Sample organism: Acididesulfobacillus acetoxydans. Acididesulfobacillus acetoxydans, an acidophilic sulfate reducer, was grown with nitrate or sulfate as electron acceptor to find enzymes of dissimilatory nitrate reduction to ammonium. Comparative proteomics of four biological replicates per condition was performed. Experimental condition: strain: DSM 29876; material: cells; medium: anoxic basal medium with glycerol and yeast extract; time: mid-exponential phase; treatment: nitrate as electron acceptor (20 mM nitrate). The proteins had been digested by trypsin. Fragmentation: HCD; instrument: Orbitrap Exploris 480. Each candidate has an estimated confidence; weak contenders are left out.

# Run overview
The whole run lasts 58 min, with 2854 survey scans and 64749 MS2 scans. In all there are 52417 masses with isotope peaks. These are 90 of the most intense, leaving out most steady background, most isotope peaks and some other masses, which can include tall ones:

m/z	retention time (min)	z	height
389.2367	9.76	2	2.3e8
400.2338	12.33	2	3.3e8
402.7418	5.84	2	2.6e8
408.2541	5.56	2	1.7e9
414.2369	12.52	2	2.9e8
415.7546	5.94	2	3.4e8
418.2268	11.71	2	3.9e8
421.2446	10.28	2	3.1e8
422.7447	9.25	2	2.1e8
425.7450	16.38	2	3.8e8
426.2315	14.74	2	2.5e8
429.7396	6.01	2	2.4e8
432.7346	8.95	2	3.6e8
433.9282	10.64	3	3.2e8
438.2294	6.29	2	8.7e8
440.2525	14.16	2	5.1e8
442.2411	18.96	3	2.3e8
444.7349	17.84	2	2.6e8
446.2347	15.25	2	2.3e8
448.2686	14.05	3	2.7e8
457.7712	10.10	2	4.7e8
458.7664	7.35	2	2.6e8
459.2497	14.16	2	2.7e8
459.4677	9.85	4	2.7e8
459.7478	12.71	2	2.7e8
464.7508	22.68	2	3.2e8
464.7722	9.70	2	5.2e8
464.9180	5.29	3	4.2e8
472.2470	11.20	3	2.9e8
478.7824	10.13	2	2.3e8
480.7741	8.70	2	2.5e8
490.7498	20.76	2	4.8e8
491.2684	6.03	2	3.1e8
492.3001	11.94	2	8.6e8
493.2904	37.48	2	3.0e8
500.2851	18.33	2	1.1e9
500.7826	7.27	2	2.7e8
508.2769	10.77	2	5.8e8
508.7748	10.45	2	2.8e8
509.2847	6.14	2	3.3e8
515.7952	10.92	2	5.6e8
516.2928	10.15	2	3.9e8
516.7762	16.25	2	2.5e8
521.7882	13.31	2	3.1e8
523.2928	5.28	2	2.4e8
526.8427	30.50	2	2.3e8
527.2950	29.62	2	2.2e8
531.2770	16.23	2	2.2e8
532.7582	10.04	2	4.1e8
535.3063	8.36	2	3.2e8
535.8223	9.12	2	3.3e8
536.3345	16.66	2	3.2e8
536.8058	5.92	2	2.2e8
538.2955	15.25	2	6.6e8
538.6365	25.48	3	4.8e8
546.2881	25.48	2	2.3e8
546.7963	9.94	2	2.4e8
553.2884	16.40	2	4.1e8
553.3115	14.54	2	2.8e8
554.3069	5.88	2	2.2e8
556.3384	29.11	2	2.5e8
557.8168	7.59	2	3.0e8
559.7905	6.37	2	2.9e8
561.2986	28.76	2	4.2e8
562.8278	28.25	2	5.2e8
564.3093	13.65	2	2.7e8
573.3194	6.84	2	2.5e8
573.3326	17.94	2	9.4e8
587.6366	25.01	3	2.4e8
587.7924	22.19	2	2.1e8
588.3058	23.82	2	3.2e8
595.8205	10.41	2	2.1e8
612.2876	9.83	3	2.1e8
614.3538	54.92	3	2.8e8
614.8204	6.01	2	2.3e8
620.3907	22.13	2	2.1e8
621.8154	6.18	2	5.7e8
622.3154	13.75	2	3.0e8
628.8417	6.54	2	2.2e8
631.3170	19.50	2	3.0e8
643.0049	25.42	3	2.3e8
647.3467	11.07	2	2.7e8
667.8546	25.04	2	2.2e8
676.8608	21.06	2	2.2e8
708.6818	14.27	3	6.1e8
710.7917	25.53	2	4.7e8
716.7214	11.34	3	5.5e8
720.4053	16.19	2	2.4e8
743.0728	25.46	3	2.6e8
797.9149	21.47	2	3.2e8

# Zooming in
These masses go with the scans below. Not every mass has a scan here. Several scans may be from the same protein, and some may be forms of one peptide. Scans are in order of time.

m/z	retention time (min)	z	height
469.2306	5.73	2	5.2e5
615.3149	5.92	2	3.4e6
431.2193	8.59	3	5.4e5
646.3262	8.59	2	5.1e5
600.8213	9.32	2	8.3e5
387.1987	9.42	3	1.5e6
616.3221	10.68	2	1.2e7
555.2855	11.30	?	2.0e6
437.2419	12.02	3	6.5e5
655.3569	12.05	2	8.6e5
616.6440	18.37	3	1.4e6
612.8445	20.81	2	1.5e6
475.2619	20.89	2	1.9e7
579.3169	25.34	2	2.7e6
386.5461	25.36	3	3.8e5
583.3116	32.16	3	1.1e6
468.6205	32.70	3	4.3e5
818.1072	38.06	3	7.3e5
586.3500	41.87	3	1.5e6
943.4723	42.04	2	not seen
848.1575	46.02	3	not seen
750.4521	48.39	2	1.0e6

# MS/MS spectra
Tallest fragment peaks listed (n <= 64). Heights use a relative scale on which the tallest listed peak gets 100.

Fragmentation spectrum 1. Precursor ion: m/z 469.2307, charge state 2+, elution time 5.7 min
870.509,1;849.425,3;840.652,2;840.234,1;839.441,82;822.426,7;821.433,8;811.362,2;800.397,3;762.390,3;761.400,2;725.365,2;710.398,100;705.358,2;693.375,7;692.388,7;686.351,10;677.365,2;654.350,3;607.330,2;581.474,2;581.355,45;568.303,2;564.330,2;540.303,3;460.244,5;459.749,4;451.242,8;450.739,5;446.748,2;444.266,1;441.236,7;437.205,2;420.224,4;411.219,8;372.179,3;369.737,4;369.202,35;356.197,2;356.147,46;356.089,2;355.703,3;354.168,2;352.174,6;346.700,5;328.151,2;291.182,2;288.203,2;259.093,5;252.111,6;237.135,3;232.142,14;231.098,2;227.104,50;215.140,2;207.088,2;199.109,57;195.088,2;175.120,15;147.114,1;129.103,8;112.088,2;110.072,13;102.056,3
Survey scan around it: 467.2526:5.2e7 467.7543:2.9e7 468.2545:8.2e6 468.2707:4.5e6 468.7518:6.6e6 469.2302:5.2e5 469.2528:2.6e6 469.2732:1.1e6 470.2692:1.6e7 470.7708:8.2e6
Ranking:
- HNPGDEIR [0.90]
Fragment assignments: {"175.120": "y1", "110.072": "immonium H", "686.351": "y6", "252.111": "b2", "102.056": "immonium E", "800.397": "y7", "112.088": "immonium R-NH3", "288.203": "y2"}
Apparently also in the isolation window: PEEIVHGR, charge 2, m/z 468.75; its peaks: b2 227.104, y2 232.142, b3 356.147, y3 369.202, b5 568.303, y5 581.355, b6 705.358, y6 710.398, y7 839.441

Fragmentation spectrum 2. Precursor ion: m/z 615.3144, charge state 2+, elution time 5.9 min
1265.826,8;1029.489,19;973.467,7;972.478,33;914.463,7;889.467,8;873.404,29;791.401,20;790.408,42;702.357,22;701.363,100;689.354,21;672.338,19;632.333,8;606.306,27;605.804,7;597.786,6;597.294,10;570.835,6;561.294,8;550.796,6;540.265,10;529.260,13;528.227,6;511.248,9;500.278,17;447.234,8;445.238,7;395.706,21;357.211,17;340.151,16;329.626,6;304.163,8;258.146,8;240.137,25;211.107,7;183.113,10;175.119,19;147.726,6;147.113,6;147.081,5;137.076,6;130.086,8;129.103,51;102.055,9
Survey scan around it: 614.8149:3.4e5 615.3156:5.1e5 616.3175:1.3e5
Ranking:
- EKVGDPGVSGER [0.99]
Fragment assignments: {"701.363": "y7", "972.478": "y10", "873.404": "y9", "606.306": "prec-H2O^2", "240.137": "b2-H2O", "175.119": "y1", "357.211": "b3", "529.260": "b5", "511.248": "b5-H2O", "102.055": "a1", "258.146": "b2", "304.163": "y2", "550.796": "y11^2"}

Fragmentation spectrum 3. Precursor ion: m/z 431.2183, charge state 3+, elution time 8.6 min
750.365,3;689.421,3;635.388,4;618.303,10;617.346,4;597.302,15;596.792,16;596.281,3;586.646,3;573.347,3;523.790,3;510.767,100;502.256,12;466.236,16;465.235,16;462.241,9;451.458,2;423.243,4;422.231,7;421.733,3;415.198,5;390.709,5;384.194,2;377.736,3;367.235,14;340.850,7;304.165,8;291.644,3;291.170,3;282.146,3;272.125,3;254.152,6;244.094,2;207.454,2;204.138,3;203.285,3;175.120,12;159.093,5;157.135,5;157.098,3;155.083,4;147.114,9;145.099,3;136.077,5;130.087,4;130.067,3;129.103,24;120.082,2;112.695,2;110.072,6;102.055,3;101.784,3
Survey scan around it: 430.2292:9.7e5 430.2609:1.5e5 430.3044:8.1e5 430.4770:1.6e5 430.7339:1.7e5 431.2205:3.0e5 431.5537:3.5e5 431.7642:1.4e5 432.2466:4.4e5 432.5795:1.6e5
Ranking:
- VGDPGVSGERYR [0.99]
Fragment assignments: {"510.767": "y9^2", "129.103": "a2", "596.792": "y11^2", "502.256": "y9-NH3^2", "175.120": "y1", "462.241": "y8^2", "340.850": "y9^3", "254.152": "int(PGV)", "136.077": "immonium Y", "155.083": "int(PG)", "157.098": "b2", "272.125": "b3", "102.055": "immonium E", "750.365": "y6-NH3", "384.194": "y6^2"}

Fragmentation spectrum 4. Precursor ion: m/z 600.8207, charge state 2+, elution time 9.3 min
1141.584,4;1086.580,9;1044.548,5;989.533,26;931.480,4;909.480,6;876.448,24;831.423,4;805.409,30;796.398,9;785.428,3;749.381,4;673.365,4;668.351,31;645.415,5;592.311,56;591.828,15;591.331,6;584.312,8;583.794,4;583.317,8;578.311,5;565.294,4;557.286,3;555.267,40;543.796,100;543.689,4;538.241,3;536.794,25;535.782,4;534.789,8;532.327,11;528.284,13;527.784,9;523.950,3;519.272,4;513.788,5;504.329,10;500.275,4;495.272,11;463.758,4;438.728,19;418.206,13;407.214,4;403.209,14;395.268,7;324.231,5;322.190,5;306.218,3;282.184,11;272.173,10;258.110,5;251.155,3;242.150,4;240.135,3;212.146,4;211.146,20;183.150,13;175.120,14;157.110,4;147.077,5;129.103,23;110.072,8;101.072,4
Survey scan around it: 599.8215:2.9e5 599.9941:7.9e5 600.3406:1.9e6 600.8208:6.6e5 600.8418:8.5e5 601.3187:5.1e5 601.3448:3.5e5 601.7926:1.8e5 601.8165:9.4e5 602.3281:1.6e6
Ranking:
- RELERELQQ [0.95]
Fragment assignments: {"592.311": "prec-NH3^2", "528.284": "b4", "527.784": "b8^2", "796.398": "b6-NH3", "909.480": "b7-NH3", "147.077": "y1", "1044.548": "y8", "258.110": "y2-NH3", "673.365": "y5", "101.072": "immonium Q", "407.214": "b6^2", "463.758": "b7^2", "519.272": "b8-NH3^2"}

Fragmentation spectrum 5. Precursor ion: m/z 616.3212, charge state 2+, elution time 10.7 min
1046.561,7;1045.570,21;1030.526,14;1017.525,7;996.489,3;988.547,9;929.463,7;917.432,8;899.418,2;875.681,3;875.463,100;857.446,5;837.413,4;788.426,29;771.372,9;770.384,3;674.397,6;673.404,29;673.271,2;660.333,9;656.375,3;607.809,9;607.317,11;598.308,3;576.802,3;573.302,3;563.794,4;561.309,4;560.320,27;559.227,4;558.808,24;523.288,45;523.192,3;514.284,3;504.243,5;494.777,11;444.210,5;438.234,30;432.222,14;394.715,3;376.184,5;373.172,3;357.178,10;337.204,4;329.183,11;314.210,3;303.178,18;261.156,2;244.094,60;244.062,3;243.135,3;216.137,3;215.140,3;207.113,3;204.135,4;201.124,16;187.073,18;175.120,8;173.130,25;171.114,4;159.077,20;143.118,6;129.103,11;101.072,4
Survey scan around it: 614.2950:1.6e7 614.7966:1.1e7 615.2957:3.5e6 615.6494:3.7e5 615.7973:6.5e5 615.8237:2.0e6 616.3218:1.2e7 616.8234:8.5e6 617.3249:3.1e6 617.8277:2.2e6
Ranking:
- DAGLSDIKEQR [0.99]
Fragment assignments: {"875.463": "y7", "244.094": "b3", "523.288": "y9^2", "438.234": "y7^2", "673.404": "y5", "788.426": "y6", "560.320": "y4", "173.130": "int(LS-CO)", "558.808": "y10^2", "1045.570": "y9", "159.077": "a2", "187.073": "b2", "303.178": "y2", "201.124": "int(LS)", "432.222": "y3", "607.317": "prec-H2O^2", "494.777": "y8^2", "329.183": "a4", "357.178": "b4", "988.547": "y8", "607.809": "prec-NH3^2", "175.120": "y1", "929.463": "b9", "143.118": "int(GL-CO)", "857.446": "y7-H2O", "444.210": "b5", "337.204": "y5^2", "101.072": "immonium Q", "171.114": "int(GL)", "394.715": "y6^2", "514.284": "y9-H2O^2", "656.375": "y5-NH3", "373.172": "int(GLSD)"}

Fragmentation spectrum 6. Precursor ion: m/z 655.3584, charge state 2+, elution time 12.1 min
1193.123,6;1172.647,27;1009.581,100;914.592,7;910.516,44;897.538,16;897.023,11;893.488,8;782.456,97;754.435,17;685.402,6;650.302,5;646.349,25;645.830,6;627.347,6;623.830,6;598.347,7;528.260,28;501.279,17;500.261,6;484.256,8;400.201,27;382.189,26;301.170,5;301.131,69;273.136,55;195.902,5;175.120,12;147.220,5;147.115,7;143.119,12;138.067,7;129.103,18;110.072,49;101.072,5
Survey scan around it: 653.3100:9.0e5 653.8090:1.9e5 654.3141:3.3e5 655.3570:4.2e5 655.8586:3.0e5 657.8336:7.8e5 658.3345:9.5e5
Ranking:
- HYVQPALPQTR [0.99]
Fragment assignments: {"1009.581": "y9", "782.456": "y7", "301.131": "b2", "273.136": "a2", "110.072": "immonium H", "910.516": "y8", "528.260": "b4", "400.201": "b3", "1172.647": "y10", "382.189": "b3-H2O", "646.349": "prec-H2O^2", "501.279": "y4", "175.120": "y1", "893.488": "y8-NH3", "484.256": "y4-NH3", "500.261": "a4", "685.402": "y6", "101.072": "immonium Q"}

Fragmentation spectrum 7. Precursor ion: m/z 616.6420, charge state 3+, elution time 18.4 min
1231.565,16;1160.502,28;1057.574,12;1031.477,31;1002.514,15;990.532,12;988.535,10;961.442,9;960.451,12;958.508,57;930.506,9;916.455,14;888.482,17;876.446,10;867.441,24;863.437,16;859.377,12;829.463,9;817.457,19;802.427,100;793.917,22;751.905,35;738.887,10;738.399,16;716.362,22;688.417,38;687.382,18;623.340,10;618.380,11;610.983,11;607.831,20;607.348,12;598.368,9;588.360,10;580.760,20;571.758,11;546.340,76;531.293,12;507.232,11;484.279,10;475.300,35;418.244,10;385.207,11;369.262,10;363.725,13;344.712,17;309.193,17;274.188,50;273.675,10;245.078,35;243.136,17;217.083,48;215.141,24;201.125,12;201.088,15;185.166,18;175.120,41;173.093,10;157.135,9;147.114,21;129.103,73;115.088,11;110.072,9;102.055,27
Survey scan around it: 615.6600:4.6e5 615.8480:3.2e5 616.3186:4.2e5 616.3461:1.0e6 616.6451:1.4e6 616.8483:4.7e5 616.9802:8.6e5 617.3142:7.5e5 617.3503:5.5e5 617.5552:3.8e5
Ranking:
- DETEDRITAEAAAATRK [0.99]
Fragment assignments: {"802.427": "y15^2", "546.340": "y5", "129.103": "y1-H2O", "217.083": "a2", "688.417": "y7", "751.905": "y14^2", "245.078": "b2", "475.300": "y4", "1031.477": "b9", "1160.502": "b10", "102.055": "immonium E", "215.141": "int(IT)", "793.917": "y15-NH3^2", "147.114": "y1", "580.760": "b10^2", "817.457": "y8", "687.382": "y13^2", "888.482": "y9", "309.193": "y6^2", "344.712": "y7^2", "1231.565": "b11", "201.088": "int(AE)", "859.377": "b7", "507.232": "b9-H2O^2", "571.758": "b10-H2O^2", "173.093": "int(TA)", "273.675": "y5^2"}
Apparently also in the isolation window: VLRFPSEEVR, charge 2, m/z 616.35; its peaks: y1 175.120, y2 274.188, b3 369.262, y6 716.362, b7 829.463, y7 863.437, b8 958.508, b9 1057.574

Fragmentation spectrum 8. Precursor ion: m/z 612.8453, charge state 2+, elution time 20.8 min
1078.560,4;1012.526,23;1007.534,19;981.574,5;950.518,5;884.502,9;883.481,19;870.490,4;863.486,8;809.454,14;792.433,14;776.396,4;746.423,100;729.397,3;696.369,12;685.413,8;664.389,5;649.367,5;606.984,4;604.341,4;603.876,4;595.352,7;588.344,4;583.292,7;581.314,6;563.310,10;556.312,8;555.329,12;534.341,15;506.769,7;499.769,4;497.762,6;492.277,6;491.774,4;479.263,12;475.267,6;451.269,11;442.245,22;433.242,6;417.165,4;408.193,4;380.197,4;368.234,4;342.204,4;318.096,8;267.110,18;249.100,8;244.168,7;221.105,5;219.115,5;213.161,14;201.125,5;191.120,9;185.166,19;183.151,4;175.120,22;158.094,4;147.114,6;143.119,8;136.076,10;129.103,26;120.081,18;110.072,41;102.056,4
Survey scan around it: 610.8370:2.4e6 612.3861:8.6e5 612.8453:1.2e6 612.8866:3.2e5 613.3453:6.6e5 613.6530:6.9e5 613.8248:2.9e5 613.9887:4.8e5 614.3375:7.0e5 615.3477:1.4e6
Ranking:
- VIEHPDVFLR [0.99]
Fragment assignments: {"746.423": "y6", "110.072": "immonium H", "1012.526": "y8", "175.120": "y1", "442.245": "y7^2", "185.166": "a2", "883.481": "y7", "120.081": "immonium F", "267.110": "int(EH)", "534.341": "y4", "213.161": "b2", "479.263": "b4", "451.269": "a4", "563.310": "y9^2", "249.100": "int(EH-H2O)", "506.769": "y8^2", "433.242": "y7-H2O^2", "497.762": "y8-H2O^2", "649.367": "y5", "102.056": "immonium E", "380.197": "int(IEH)", "342.204": "b3", "158.094": "y1-NH3", "729.397": "y6-NH3"}
Apparently also in the isolation window: SDDVILTSGYR, charge 2, m/z 613.31; its peaks: b3 318.096, b4 417.165, y6 696.369, y7 809.454

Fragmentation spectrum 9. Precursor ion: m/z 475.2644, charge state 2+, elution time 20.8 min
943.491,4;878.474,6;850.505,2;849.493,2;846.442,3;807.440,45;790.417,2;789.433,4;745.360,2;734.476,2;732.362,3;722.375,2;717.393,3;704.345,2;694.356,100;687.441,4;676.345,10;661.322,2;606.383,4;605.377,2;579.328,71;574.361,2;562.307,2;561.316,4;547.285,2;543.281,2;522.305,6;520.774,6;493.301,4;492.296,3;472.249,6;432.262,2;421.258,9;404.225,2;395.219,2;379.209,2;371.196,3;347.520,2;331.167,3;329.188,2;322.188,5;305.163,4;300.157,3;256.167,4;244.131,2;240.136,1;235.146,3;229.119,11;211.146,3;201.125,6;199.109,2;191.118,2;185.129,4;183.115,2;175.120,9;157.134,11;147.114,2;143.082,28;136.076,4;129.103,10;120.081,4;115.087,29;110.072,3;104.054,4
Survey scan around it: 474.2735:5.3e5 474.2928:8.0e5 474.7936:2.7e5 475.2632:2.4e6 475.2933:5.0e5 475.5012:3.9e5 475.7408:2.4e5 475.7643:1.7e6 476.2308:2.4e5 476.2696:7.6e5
Ranking:
- AALDGTVFR [0.99]
Fragment assignments: {"694.356": "y6", "579.328": "y5", "807.440": "y7", "115.087": "a2", "143.082": "b2", "157.134": "int(AL-CO)", "229.119": "int(LD)", "676.345": "y6-H2O", "175.120": "y1", "421.258": "y3", "522.305": "y4", "878.474": "y8", "201.125": "int(TV)", "322.188": "y2", "561.316": "y5-H2O", "185.129": "int(AL)", "120.081": "immonium F", "305.163": "y2-NH3", "789.433": "y7-H2O", "256.167": "b3", "300.157": "int(ALD)", "371.196": "b4", "404.225": "y7^2", "395.219": "y7-H2O^2", "183.115": "int(TV-H2O)", "790.417": "y7-NH3", "562.307": "y5-NH3"}
Apparently also in the isolation window: MALKDADLPPEGLDKER, charge 4, m/z 475.25; its peaks: y3 432.262, y4 547.285, y6 717.393, b7 745.360, y7 846.442, y8 943.491

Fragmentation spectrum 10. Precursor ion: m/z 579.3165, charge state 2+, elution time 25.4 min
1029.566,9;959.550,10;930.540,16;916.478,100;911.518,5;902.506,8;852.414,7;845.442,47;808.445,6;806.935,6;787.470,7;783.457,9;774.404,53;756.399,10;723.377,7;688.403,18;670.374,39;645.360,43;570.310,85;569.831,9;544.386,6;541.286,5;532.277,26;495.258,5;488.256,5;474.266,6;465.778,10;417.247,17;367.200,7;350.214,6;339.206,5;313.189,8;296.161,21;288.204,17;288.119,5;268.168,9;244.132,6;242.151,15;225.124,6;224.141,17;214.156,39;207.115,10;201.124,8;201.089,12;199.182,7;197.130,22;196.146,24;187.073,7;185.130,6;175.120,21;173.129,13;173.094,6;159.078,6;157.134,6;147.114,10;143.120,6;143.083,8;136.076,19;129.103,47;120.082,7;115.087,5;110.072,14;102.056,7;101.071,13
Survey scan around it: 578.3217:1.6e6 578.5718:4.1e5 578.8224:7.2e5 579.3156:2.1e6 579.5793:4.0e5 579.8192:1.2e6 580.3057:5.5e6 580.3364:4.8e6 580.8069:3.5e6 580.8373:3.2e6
Ranking:
- QLAAELDELR [0.99]
Fragment assignments: {"916.478": "y8", "570.310": "prec-H2O^2", "774.404": "y6", "845.442": "y7", "645.360": "y5", "214.156": "a2", "532.277": "y4", "175.120": "y1", "296.161": "b3-NH3", "224.141": "b2-H2O", "288.204": "y2", "417.247": "y3", "242.151": "b2", "101.071": "a1", "201.089": "int(AE)", "756.399": "y6-H2O", "1029.566": "y9", "143.083": "int(AA)", "313.189": "b3", "367.200": "b4-NH3", "723.377": "b7-H2O", "852.414": "b8-H2O", "102.056": "immonium E", "225.124": "b2-NH3", "185.130": "int(LA)", "173.094": "int(AE-CO)", "157.134": "int(LA-CO)", "495.258": "b5-H2O", "115.087": "int(AA-CO)"}

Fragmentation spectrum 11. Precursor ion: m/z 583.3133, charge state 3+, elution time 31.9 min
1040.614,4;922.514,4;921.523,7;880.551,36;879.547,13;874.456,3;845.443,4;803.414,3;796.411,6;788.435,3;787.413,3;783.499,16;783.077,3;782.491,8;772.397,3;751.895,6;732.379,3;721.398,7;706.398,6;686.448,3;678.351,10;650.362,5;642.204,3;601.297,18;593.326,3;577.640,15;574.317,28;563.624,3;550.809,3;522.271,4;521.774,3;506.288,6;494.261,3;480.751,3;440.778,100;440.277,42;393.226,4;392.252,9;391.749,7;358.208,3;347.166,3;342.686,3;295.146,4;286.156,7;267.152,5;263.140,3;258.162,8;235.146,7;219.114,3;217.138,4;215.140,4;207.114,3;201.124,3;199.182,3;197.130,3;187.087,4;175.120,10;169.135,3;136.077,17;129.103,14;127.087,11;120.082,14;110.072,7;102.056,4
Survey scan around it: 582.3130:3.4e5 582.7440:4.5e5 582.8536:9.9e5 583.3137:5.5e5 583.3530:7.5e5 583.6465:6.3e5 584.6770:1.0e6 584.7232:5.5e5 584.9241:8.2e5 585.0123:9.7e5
Ranking:
- RSELDGLRDLAEFAR [0.99]
Fragment assignments: {"574.317": "y10^2", "601.297": "b5", "577.640": "prec-NH3^3", "120.082": "immonium F", "175.120": "y1", "678.351": "b12^2", "751.895": "b13^2", "706.398": "y6", "796.411": "y14^2", "393.226": "y3", "102.056": "immonium E", "522.271": "y4", "521.774": "b9^2", "803.414": "y7-H2O", "787.413": "b14^2", "480.751": "y8-NH3^2"}

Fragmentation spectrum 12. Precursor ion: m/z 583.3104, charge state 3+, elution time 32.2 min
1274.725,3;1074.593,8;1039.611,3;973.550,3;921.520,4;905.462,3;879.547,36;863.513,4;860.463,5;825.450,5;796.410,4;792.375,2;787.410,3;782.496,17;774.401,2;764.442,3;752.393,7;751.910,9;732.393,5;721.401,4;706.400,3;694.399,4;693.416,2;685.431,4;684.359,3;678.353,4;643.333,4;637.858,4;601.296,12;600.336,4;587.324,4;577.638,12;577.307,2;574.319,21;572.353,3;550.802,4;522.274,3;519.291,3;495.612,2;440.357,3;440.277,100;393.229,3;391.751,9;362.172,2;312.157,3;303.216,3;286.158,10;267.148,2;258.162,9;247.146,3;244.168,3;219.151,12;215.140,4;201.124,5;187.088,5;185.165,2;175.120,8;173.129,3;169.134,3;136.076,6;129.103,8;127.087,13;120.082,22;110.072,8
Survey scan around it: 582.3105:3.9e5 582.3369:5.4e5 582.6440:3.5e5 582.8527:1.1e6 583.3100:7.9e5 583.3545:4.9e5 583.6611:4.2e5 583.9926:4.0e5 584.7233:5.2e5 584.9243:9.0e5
Same precursor as scan 11 and at about the same time. Shared peaks include that scan's b12^2, b14^2, y1, y3, y4, y6, y10^2 and y14^2.
Ranking:
- RSELDGLRDLAEFAR [0.90]
Fragment assignments: {"120.082": "immonium F", "574.319": "y10^2", "577.638": "prec-NH3^3", "601.296": "b5", "175.120": "y1", "678.353": "b12^2", "796.410": "y14^2", "787.410": "b14^2", "522.274": "y4", "706.400": "y6", "393.229": "y3", "577.307": "prec-H2O^3"}
Apparently also in the isolation window: VFDLTVTLQNVTDRK, charge 3, m/z 583.66; its peaks: b2 247.146, y2 303.216, b3 362.172, y4 519.291, y7 860.463, y8 973.550, y9 1074.593

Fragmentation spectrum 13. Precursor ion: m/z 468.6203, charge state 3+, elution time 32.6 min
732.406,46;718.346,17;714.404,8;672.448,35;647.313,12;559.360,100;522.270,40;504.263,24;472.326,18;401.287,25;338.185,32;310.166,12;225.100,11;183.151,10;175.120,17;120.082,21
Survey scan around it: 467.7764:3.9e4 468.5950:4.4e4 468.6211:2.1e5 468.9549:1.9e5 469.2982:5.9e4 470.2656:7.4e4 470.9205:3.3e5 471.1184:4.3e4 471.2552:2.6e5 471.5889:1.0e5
Ranking:
- SHLPSPLISALLR [0.99]
Fragment assignments: {"559.360": "y5", "732.406": "b7", "522.270": "b5", "672.448": "y6", "338.185": "b3", "401.287": "y3", "504.263": "b5-H2O", "472.326": "y4", "175.120": "y1", "310.166": "b6^2", "225.100": "b2", "714.404": "b7-H2O"}

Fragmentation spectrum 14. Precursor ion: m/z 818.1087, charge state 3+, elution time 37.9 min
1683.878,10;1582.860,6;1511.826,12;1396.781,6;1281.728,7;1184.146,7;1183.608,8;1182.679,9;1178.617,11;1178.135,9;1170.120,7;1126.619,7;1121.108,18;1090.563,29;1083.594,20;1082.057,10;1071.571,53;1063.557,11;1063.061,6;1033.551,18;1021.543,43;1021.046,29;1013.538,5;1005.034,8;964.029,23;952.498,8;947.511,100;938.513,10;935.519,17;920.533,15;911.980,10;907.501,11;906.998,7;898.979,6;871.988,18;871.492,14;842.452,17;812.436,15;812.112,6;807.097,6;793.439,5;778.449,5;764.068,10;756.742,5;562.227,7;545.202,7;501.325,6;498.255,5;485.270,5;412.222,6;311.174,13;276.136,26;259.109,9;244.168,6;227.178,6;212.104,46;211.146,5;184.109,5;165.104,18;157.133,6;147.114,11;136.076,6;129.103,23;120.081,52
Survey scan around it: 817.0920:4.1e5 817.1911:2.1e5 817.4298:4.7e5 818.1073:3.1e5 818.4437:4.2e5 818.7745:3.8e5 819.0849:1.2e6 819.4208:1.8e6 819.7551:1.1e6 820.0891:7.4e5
Ranking:
- PNVTNGGAGESLALLLEEADLRGR [0.90]
Fragment assignments: {"1071.571": "y21^2", "212.104": "b2", "1021.543": "y20^2 13C", "1021.046": "y20^2", "964.029": "y19^2", "1121.108": "y22^2", "871.988": "y16^2 13C", "935.519": "y18^2", "812.436": "prec-NH3^3", "871.492": "y16^2", "311.174": "b3", "1063.557": "y21-NH3^2 13C", "907.501": "y17^2 13C", "1178.135": "y23^2", "906.998": "y17^2", "501.325": "y4", "1063.061": "y21-NH3^2", "812.112": "prec-H2O^3", "412.222": "b4", "778.449": "y14^2", "184.109": "a2"}
Apparently also in the isolation window: FQNGDPLTADDVVYTFNRLAAK, charge 3, m/z 819.09; its peaks: y1 147.114, b2 276.136, b5 562.227, y8 920.533, y10 1182.679, y15 1683.878

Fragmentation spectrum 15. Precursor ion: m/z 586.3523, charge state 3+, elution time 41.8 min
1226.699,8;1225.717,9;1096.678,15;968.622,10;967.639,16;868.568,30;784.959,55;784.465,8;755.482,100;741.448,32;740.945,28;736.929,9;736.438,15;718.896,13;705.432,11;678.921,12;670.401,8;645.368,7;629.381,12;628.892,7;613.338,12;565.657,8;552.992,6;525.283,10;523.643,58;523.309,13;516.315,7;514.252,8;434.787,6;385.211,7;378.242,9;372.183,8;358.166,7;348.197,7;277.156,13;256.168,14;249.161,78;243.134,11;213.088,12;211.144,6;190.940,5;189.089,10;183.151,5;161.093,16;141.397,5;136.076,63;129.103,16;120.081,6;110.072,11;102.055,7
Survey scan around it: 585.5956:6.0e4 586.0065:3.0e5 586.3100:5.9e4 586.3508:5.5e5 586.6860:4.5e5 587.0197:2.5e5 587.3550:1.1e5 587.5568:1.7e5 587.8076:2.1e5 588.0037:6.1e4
Ranking:
- YIAALEEVLPLLREK [0.99]
Fragment assignments: {"755.482": "y6", "249.161": "a2", "136.076": "immonium Y", "741.448": "b13^2", "868.568": "y7", "740.945": "y13^2", "129.103": "y1-H2O", "967.639": "y8", "1096.678": "y9", "256.168": "int(IAA)", "277.156": "b2", "243.134": "int(LE)", "705.432": "y12^2", "378.242": "y6^2", "1225.717": "y10", "348.197": "b3", "102.055": "immonium E", "358.166": "int(EEV)", "385.211": "int(AALE)", "434.787": "y7^2", "211.144": "int(LP)", "183.151": "int(LP-CO)"}

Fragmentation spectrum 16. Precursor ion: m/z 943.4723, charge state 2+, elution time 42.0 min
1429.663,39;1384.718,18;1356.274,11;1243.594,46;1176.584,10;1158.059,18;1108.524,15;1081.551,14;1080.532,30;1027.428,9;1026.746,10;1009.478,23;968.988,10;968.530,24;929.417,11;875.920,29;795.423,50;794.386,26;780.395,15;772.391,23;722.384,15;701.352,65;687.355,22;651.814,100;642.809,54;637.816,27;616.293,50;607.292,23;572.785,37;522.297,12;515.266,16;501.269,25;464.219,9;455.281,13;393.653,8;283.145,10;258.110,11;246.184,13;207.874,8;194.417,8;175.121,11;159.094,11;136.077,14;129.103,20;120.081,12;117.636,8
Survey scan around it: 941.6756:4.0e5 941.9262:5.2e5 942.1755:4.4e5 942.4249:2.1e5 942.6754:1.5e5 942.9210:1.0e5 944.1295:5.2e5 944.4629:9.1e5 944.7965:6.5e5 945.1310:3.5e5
Ranking: none found

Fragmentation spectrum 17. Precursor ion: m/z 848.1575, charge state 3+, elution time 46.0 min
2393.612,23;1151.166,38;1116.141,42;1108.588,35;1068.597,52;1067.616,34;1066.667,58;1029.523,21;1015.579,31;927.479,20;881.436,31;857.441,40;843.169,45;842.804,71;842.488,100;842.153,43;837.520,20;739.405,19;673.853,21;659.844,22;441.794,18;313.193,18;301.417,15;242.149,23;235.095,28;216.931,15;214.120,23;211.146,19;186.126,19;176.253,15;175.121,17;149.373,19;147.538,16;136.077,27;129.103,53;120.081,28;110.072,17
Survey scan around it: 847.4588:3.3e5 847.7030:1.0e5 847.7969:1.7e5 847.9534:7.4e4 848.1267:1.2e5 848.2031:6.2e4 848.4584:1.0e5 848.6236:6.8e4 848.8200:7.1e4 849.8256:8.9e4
Against scan 10, the neutral mass is about 1384.83 Da heavier. Shared peaks include that scan's b2, b3 and y1.
Ranking:
- QLAAELDELRSHLPSPLISALLR [0.90]
Fragment assignments: {"842.488": "prec-NH3^3", "1066.667": "y10", "842.153": "prec-H2O^3", "1151.166": "y21^2", "1015.579": "y18^2", "242.149": "b2", "673.853": "b12-NH3^2", "927.479": "b17-NH3^2", "313.193": "b3", "441.794": "y8^2", "110.072": "immonium H", "175.121": "y1"}

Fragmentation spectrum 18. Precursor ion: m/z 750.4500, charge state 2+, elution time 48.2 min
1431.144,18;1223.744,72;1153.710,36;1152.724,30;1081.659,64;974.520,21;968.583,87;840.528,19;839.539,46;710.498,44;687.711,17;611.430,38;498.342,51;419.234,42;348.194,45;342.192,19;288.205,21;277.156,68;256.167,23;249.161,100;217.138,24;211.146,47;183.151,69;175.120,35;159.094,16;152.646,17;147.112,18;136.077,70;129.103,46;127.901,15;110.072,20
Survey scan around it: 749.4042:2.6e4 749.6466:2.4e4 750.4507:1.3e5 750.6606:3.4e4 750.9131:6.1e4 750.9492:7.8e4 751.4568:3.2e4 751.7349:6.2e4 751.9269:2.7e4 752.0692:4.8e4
Against scan 15, this peptide measures about 257.15 Da lighter. Recurring here: that scan's b2 and b3. Moved by the same mass: that scan's y6 to 498.342 (y4 here), y7 to 611.430 (y5 here), y8 to 710.498 (y6 here), y9 to 839.539 (y7 here), y10 to 968.583 (y8 here).
Ranking:
- YIAALEEVLPLLR [0.99]
Fragment assignments: {"249.161": "a2", "968.583": "y8", "1223.744": "y11", "136.077": "immonium Y", "183.151": "int(LP-CO)", "277.156": "b2", "1081.659": "y9", "498.342": "y4", "211.146": "int(LP)", "839.539": "y7", "348.194": "b3", "710.498": "y6", "419.234": "b4", "611.430": "y5", "175.120": "y1", "256.167": "int(IAA)", "288.205": "y2"}

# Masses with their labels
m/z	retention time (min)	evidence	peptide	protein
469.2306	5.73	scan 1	HNPGDEIR	ACT domain-containing protein (A0A8S0Y3W8)
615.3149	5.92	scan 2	EKVGDPGVSGER	2-hydroxyglutaryl-CoA dehydratase, D-component (A0A8S0WFN1)
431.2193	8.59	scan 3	VGDPGVSGERYR	2-hydroxyglutaryl-CoA dehydratase, D-component (A0A8S0WFN1)
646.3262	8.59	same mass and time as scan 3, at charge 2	VGDPGVSGERYR	2-hydroxyglutaryl-CoA dehydratase, D-component (A0A8S0WFN1)
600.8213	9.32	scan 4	RELERELQQ	Isocitrate dehydrogenase [NADP] (A0A8S0XVD0)
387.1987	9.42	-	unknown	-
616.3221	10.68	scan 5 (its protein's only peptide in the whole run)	DAGLSDIKEQR	Cobalt ABC transporter, inner membrane subunit CbiQ (A0A8S0WX18) (rests on one peptide)
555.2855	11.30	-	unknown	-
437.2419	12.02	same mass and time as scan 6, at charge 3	HYVQPALPQTR	2-hydroxyglutaryl-CoA dehydratase, D-component (A0A8S0WFN1)
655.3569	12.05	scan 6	HYVQPALPQTR	2-hydroxyglutaryl-CoA dehydratase, D-component (A0A8S0WFN1)
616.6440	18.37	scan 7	DETEDRITAEAAAATRK	Isocitrate dehydrogenase [NADP] (A0A8S0XVD0)
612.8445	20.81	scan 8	VIEHPDVFLR	ACT domain-containing protein (A0A8S0Y3W8)
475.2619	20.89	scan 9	AALDGTVFR	Isocitrate dehydrogenase [NADP] (A0A8S0XVD0)
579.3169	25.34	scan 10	QLAAELDELR	2-hydroxyglutaryl-CoA dehydratase, D-component (A0A8S0WFN1)
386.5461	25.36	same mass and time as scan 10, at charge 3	QLAAELDELR	2-hydroxyglutaryl-CoA dehydratase, D-component (A0A8S0WFN1)
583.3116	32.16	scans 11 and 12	RSELDGLRDLAEFAR	Isocitrate dehydrogenase [NADP] (A0A8S0XVD0)
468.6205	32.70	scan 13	SHLPSPLISALLR	2-hydroxyglutaryl-CoA dehydratase, D-component (A0A8S0WFN1)
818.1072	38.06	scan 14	PNVTNGGAGESLALLLEEADLRGR	2-hydroxyglutaryl-CoA dehydratase, D-component (A0A8S0WFN1)
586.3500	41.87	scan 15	YIAALEEVLPLLREK	2-hydroxyglutaryl-CoA dehydratase, D-component (A0A8S0WFN1)
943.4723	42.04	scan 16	unknown	-
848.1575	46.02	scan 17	QLAAELDELRSHLPSPLISALLR	2-hydroxyglutaryl-CoA dehydratase, D-component (A0A8S0WFN1)
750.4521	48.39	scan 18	YIAALEEVLPLLR	2-hydroxyglutaryl-CoA dehydratase, D-component (A0A8S0WFN1)

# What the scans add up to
- Scans 1 and 8: 2 peptides of ACT domain-containing protein (DEACI_0380, A0A8S0Y3W8). These scans cover residues 213-222 and 238-245 of its 259 residues.
- Scans 2, 3, 6, 10, 13, 14, 15, 17 and 18: 9 peptides of 2-hydroxyglutaryl-CoA dehydratase, D-component (DEACI_1855, A0A8S0WFN1). These scans cover residues 2-25, 215-237, 247-273 and 308-318 of its 416 residues.
- Scans 4, 7, 9, 11 and 12: 4 peptides of Isocitrate dehydrogenase [NADP] (DEACI_0879, A0A8S0XVD0). These scans cover residues 50-66, 101-109, 340-354 and 396-404 of its 404 residues.